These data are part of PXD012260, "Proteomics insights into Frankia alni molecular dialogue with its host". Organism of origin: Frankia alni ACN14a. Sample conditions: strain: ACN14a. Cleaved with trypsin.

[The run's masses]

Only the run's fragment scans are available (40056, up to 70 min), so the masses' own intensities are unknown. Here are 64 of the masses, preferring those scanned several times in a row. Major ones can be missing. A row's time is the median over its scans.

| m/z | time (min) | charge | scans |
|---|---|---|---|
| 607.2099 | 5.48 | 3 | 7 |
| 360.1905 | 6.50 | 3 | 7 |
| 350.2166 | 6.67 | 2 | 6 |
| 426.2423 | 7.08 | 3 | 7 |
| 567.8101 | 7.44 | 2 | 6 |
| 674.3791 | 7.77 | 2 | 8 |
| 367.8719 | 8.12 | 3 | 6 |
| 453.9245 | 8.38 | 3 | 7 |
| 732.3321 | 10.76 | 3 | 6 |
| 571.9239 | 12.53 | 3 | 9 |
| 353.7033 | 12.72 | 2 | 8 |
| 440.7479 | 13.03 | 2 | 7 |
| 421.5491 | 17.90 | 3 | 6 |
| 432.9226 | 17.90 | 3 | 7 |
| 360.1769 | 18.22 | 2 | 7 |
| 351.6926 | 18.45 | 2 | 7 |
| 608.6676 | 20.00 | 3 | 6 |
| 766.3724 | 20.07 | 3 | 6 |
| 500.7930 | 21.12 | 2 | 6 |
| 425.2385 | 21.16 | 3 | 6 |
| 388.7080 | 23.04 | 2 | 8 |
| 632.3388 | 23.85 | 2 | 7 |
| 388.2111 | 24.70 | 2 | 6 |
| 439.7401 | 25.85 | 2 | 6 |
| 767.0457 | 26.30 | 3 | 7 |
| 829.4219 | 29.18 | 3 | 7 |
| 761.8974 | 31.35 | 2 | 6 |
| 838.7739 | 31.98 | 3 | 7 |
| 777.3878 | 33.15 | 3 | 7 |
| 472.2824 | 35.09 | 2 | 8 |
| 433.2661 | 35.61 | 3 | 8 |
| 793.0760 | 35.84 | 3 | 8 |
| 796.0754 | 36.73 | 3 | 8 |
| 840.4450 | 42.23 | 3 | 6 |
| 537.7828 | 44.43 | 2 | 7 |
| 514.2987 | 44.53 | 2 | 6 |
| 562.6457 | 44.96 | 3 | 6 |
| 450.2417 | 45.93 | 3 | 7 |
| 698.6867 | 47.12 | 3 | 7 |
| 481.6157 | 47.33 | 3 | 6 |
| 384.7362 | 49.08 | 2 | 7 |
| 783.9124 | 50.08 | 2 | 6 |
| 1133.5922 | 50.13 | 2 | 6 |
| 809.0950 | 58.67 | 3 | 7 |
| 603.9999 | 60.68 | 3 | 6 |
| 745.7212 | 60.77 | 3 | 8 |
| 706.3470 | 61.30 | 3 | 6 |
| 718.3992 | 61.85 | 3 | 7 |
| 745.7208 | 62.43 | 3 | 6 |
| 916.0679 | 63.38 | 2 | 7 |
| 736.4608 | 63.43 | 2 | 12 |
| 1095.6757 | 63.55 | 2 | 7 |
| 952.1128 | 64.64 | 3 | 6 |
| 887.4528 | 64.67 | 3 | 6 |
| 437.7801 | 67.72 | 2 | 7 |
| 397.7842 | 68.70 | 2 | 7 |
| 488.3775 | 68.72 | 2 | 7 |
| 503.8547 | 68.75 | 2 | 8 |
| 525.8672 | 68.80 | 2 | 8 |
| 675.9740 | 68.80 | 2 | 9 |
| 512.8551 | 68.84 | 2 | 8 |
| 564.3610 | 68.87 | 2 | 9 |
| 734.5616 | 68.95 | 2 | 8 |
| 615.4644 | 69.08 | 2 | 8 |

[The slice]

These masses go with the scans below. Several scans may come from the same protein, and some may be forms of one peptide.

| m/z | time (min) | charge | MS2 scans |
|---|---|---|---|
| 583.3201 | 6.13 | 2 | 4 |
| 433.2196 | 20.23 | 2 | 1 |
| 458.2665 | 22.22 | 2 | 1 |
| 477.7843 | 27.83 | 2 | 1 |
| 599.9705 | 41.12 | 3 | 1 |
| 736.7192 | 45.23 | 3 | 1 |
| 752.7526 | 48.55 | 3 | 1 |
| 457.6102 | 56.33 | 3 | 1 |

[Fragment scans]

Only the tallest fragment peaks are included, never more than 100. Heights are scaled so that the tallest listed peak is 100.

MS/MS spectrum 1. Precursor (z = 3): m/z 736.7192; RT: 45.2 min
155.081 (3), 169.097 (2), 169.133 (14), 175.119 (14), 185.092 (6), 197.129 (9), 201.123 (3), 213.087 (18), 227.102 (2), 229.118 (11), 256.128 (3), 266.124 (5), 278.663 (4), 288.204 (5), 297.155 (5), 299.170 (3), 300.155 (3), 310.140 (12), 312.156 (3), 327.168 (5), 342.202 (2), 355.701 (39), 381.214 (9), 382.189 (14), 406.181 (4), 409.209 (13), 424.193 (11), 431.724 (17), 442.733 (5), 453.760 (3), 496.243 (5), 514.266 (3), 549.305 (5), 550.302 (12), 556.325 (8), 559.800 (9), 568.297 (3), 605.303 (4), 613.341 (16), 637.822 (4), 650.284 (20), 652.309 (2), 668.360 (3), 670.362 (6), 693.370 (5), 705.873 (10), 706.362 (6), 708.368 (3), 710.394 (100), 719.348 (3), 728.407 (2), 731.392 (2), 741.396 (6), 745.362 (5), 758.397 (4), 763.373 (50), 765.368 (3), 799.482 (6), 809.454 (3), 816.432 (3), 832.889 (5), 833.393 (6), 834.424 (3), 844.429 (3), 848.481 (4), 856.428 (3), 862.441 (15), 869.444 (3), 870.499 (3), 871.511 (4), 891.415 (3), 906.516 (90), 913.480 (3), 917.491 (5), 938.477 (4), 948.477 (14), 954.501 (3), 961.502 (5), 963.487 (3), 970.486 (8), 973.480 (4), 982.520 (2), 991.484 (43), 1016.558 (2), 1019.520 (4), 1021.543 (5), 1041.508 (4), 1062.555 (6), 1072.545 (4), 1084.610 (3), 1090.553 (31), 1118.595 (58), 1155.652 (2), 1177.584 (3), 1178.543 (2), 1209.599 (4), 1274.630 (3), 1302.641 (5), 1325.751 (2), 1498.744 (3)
Likeliest peptide: HQSAPELVEVPDPVPGPGQVR
P(correct): 0.99
Alternative assignments: none
Protein: alcohol dehydrogenase (FRAAL1637, Q0RQ84)
Identified fragments:
- y(7), 710.394
- y(9), 906.516
- y(11), 1118.595
- b(7), 763.373
- b(9), 991.484
- y(7)++, 355.701
- b(10), 1090.553
- b(6), 650.284
- int PD, 213.087
- b(8)++, 431.724
- y(6), 613.341
- b(8), 862.441
- int VP-CO, 169.133
- b(7)++, 382.189
- y(1), 175.119
- int VPDP, 409.209
- int PDP, 310.140
- int VE, 229.118
- b(4), 424.193
- int VP, 197.129
- y(11)++, 559.800
- y(5), 556.325
- a(10), 1062.555
- int PD-CO, 185.092
- b(2), 266.124
- y(7)-NH3, 693.370
- y(10), 1021.543
- b(12), 1302.641
- b(9)++, 496.243
- b(7)-H2O, 745.362
- b(10)-H2O, 1072.545
- y(5)++, 278.663
- b(4)-H2O, 406.181
- b(9)-H2O, 973.480
- b(14), 1498.744
- int PG, 155.081
- int VE-CO, 201.123
- b(8)-H2O, 844.429
- a(12), 1274.630
- int PELVE, 568.297
- y(9)++, 453.760
- a(9), 963.487
- int VPD, 312.156
- int SAP, 256.128
- int PE, 227.102
- int AP, 169.097
- int ELV, 342.202

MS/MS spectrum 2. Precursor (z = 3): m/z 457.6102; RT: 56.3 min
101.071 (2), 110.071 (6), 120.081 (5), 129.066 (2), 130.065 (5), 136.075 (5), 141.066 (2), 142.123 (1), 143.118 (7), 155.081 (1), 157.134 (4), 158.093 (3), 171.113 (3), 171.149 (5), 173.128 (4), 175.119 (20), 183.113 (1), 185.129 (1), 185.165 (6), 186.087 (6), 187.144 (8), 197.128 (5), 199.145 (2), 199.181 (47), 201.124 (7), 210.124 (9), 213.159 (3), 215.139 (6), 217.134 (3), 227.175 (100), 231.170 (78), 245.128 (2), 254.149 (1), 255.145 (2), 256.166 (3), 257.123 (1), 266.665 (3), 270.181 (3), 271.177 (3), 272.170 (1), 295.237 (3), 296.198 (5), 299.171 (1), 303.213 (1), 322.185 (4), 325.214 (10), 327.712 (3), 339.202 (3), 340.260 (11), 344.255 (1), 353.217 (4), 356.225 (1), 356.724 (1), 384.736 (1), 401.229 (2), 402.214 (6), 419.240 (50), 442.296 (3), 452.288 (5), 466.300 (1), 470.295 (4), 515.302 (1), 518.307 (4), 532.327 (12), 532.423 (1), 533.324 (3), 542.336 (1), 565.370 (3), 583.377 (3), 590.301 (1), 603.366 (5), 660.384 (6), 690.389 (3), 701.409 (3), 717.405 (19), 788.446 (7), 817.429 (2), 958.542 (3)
Likeliest peptide: ITVVGLAGGALPFR
P(correct): 0.99
Alternative assignments: none
Protein: alcohol dehydrogenase (FRAAL1637, Q0RQ84)
Identified fragments:
- y(3), 419.240
- y(1), 175.119
- y(7), 717.405
- y(4), 532.327
- y(3)++, 210.124
- a(2), 187.144
- y(8), 788.446
- b(2), 215.139
- y(6), 660.384
- int AGG, 186.087
- y(3)-NH3, 402.214
- imm. F, 120.081
- b(5)-H2O, 452.288
- b(2)-H2O, 197.128
- y(5), 603.366
- b(3)-H2O, 296.198
- y(2), 322.185
- b(5), 470.295
- y(10), 958.542
- int GALP, 339.202
- int VGL, 270.181
- int VVG, 256.166
- b(6)-H2O, 565.370
- y(1)-NH3, 158.093
- b(6), 583.377
- y(4)++, 266.665
- y(3)-H2O, 401.229
- int AGGA, 257.123
- y(4)-NH3, 515.302
- int GLAG, 299.171

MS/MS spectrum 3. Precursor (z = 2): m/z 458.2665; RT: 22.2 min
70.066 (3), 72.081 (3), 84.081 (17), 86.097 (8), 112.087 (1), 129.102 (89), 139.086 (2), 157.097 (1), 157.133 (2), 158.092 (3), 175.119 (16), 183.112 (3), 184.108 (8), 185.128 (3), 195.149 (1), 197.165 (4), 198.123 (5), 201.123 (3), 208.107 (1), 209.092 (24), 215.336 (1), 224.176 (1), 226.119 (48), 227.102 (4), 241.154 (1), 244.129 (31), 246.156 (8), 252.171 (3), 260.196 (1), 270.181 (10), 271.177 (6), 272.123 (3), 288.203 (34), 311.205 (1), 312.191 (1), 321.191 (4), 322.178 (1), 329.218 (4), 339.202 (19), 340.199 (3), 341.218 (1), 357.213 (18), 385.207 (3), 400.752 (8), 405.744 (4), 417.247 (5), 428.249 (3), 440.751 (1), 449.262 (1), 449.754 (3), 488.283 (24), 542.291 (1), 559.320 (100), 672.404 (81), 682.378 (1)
Likeliest peptide: DKLAAELR
P(correct): 0.99
Alternative assignments: none
Protein: Transcriptional regulator (FRAAL4541, Q0RH50)
Identified fragments:
- y(5), 559.320
- y(6), 672.404
- b(2)-H2O, 226.119
- y(2), 288.203
- b(2), 244.129
- y(4), 488.283
- b(3)-H2O, 339.202
- b(3), 357.213
- imm. K-NH3, 84.081
- y(1), 175.119
- y(7)++, 400.752
- imm. L/I, 86.097
- y(2)-NH3, 271.177
- y(3), 417.247
- b(2)-NH3, 227.102
- a(3), 329.218
- parent-NH3++, 449.754
- y(1)-NH3, 158.092
- b(4), 428.249
- int AAE, 272.123
- int LA, 185.128
- int LAAE, 385.207
- int LA-CO, 157.133
- imm. R-NH3, 112.087
- parent-H2O++, 449.262
- y(5)-NH3, 542.291

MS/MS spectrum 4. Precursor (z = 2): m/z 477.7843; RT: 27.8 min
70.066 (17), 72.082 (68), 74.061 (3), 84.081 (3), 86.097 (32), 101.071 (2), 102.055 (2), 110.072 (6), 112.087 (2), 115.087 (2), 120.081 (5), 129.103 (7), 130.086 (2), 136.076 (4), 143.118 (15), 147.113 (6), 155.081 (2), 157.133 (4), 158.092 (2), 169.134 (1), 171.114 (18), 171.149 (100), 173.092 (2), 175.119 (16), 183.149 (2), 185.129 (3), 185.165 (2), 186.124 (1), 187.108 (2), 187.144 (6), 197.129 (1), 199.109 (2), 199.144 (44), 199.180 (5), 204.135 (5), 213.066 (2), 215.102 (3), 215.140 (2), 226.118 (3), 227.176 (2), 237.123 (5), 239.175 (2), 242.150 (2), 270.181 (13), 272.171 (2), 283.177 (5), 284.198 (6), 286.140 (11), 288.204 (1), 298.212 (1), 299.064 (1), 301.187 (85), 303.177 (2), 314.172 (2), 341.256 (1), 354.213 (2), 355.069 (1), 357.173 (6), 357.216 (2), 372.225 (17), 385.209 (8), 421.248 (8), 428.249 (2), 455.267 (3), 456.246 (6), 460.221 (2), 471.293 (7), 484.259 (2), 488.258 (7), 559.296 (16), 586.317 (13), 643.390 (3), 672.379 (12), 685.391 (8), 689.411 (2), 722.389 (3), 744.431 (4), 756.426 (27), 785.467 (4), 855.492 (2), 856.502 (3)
Likeliest peptide: VVAVDVAPGK
P(correct): 0.99
Alternative assignments: none
Protein: alcohol dehydrogenase (FRAAL1637, Q0RQ84)
Identified fragments:
- a(2), 171.149
- y(3), 301.187
- imm. V, 72.082
- b(2), 199.144
- y(8), 756.426
- imm. P, 70.066
- y(4), 372.225
- b(3), 270.181
- y(6), 586.317
- int AVD, 286.140
- int VAVD, 385.209
- y(7), 685.391
- y(1)-H2O, 129.103
- y(5), 471.293
- y(1), 147.113
- y(2), 204.135
- y(3)-H2O, 283.177
- imm. K-NH3, 84.081
- int APG, 226.118
- int VD, 215.102
- y(1)-NH3, 130.086
- int VDV, 314.172
- y(9), 855.492
- y(9)++, 428.249
- int PG, 155.081
- y(2)-NH3, 187.108
- y(4)-H2O, 354.213
- y(2)-H2O, 186.124
Further peaks fit a co-eluting peptide: VAILAGQGAR, charge 2, m/z 478.29; its peaks: b(2) 171.114, y(1) 175.119, b(3) 284.198, y(3) 303.177, y(5) 488.258, y(6) 559.296, y(7) 672.379, y(8) 785.467, y(9) 856.502

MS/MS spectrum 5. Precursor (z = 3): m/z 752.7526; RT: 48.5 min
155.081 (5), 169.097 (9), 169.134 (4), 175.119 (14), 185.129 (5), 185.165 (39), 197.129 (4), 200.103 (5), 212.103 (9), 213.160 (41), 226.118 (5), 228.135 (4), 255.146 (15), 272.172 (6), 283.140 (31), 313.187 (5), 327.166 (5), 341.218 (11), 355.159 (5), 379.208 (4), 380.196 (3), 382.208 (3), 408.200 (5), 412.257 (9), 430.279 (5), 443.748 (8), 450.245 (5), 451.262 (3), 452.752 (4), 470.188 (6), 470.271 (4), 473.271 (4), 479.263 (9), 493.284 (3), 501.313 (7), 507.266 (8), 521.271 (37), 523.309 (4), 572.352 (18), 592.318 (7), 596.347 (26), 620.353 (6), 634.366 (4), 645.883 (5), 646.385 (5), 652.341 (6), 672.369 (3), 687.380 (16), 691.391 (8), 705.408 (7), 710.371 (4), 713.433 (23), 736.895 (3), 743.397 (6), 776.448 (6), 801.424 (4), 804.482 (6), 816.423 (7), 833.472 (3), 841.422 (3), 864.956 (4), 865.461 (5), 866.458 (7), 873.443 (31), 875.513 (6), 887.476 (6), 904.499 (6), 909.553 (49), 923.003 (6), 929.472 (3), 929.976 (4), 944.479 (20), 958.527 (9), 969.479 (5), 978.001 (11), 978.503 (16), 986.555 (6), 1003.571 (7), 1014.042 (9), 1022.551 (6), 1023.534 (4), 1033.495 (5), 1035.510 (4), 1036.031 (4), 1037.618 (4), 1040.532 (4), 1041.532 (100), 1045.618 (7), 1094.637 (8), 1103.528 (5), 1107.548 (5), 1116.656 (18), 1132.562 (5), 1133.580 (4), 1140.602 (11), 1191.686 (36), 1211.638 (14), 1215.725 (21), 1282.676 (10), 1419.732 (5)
Likeliest peptide: LVQALALGAHAAVPAGEDAAAAIR
P(correct): 0.99
Alternative assignments: none
Protein: alcohol dehydrogenase (FRAAL1637, Q0RQ84)
Identified fragments:
- y(11), 1041.532
- b(2), 213.160
- a(2), 185.165
- y(11)++, 521.271
- y(9), 873.443
- b(13), 1215.725
- y(10), 944.479
- b(12), 1116.656
- y(6), 572.352
- y(7), 687.380
- y(1), 175.119
- y(13), 1211.638
- y(12), 1140.602
- b(3), 341.218
- y(14), 1282.676
- b(4), 412.257
- int PA, 169.097
- y(21)++, 958.527
- y(22)-NH3++, 1014.042
- y(8), 816.423
- y(5), 501.313
- y(19)++, 866.458
- b(11), 1045.618
- y(22)++, 1022.551
- y(20)++, 923.003
- int PAGED, 470.188
- int QA, 200.103
- y(4), 430.279
- int PAGE, 355.159
- int QAL, 313.187
- int AL, 185.129
- y(15), 1419.732
- int PAG, 226.118
- int VP, 197.129
- int LGAH, 379.208
- y(15)++, 710.371
- int VP-CO, 169.134
- b(11)++, 523.309
- int VQ, 228.135

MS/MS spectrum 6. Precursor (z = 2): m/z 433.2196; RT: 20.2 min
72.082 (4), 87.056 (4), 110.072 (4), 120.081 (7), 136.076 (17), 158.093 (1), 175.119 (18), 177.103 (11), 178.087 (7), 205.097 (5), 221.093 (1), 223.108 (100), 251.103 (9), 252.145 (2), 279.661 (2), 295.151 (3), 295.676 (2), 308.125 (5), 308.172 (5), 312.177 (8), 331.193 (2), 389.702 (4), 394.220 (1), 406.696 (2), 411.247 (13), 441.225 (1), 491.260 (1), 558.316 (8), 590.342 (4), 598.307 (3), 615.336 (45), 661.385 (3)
Likeliest peptide: SYGFVHR
P(correct): 0.99
Alternative assignments: none
Protein: Transcriptional regulator (FRAAL4541, Q0RH50)
Identified fragments:
- a(2), 223.108
- y(5), 615.336
- y(1), 175.119
- imm. Y, 136.076
- y(3), 411.247
- int GF-CO, 177.103
- b(2), 251.103
- y(2), 312.177
- y(4), 558.316
- imm. F, 120.081
- y(5)++, 308.172
- int GF, 205.097
- b(3), 308.125
- imm. V, 72.082
- y(6)++, 389.702
- imm. H, 110.072
- y(2)-NH3, 295.151
- y(5)-NH3, 598.307
- y(4)++, 279.661
- int GFVH, 441.225
- y(3)-NH3, 394.220
- int YG, 221.093
- y(1)-NH3, 158.093

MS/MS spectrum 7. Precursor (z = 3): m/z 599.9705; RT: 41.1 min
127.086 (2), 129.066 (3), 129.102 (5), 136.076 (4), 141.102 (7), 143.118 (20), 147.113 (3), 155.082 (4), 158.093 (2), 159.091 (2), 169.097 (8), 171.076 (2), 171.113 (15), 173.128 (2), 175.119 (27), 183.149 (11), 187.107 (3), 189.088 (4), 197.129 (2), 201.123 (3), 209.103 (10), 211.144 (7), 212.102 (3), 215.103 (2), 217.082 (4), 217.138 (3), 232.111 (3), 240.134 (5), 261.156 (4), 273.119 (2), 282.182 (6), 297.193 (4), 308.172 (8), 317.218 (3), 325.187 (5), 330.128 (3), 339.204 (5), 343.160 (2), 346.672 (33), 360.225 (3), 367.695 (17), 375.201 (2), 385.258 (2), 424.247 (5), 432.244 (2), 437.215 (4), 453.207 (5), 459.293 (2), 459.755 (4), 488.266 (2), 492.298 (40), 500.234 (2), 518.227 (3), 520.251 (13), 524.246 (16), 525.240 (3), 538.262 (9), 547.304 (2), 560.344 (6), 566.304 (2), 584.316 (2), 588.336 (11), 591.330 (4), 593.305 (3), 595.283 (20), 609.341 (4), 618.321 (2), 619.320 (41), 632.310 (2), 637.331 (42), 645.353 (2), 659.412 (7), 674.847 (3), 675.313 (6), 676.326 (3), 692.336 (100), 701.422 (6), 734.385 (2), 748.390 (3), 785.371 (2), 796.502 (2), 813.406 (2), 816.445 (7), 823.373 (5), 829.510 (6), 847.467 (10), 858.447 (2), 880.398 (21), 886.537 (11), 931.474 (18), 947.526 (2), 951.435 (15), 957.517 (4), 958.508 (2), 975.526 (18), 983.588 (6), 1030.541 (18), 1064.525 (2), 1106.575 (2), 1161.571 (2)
Likeliest peptide: AHVETVPLAGMPAAYDR
P(correct): 0.99
Alternative assignments: none
Protein: alcohol dehydrogenase (FRAAL1637, Q0RQ84)
Identified fragments:
- y(6), 692.336
- b(6), 637.331
- b(6)-H2O, 619.320
- y(6)++, 346.672
- y(1), 175.119
- y(8), 880.398
- y(5), 595.283
- b(10), 975.526
- b(7)++, 367.695
- y(4), 524.246
- y(9), 951.435
- b(5)-H2O, 520.251
- int PL-CO, 183.149
- b(2), 209.103
- b(8), 847.467
- b(5), 538.262
- int PA, 169.097
- b(3), 308.172
- int PL, 211.144
- int PA-CO, 141.102
- int PLA, 282.182
- y(6)-NH3, 675.313
- int PAA, 240.134
- y(3), 453.207
- int PLAG, 339.204
- y(7), 823.373
- b(9)++, 459.755
- imm. Y, 136.076
- b(4), 437.215
- b(10)-H2O, 957.517
- int AG, 129.066
- int TV, 201.123
- int PAAYD, 518.227
- b(12)-H2O++, 593.305
- y(1)-NH3, 158.093
- b(10)++, 488.266
- int TV-CO, 173.128
- y(10), 1064.525
- y(2)-NH3, 273.119
- a(10), 947.526
- b(11), 1106.575
- b(7), 734.385
- int VP, 197.129
- y(11), 1161.571

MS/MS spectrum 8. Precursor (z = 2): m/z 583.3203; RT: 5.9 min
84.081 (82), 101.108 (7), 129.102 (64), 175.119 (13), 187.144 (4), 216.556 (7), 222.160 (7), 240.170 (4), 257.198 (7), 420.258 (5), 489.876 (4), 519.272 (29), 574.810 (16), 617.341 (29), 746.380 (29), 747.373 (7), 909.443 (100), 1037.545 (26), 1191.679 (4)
Likeliest peptide: KKYEGGQSIR
P(correct): 0.99
Alternative assignments: none
Protein: Transcriptional regulator (FRAAL4541, Q0RH50)
Identified fragments:
- y(8), 909.443
- imm. K-NH3, 84.081
- y(6), 617.341
- y(9)++, 519.272
- y(7), 746.380
- y(9), 1037.545
- parent-NH3++, 574.810
- y(1), 175.119
- b(2), 257.198
- a(1), 101.108
- b(3), 420.258
- b(2)-NH3, 240.170

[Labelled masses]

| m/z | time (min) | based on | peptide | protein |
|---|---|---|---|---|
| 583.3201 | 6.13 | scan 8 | KKYEGGQSIR | Transcriptional regulator (Q0RH50) |
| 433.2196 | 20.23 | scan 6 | SYGFVHR | Transcriptional regulator (Q0RH50) |
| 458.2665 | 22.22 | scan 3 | DKLAAELR | Transcriptional regulator (Q0RH50) |
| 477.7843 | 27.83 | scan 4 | VVAVDVAPGK | alcohol dehydrogenase (Q0RQ84) |
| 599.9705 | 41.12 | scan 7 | AHVETVPLAGMPAAYDR | alcohol dehydrogenase (Q0RQ84) |
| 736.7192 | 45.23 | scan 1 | HQSAPELVEVPDPVPGPGQVR | alcohol dehydrogenase (Q0RQ84) |
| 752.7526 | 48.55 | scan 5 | LVQALALGAHAAVPAGEDAAAAIR | alcohol dehydrogenase (Q0RQ84) |
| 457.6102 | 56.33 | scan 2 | ITVVGLAGGALPFR | alcohol dehydrogenase (Q0RQ84) |

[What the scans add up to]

- Scans 1, 2, 4, 5 and 7: 5 peptides of alcohol dehydrogenase (FRAAL1637, Q0RQ84). These scans cover residues 4-24, 195-228, 263-276 and 311-327 of its 343 residues.
- Scans 3, 6 and 8: 3 peptides of Transcriptional regulator (FRAAL4541, Q0RH50). These scans cover residues 16-33 and 42-48 of its 72 residues.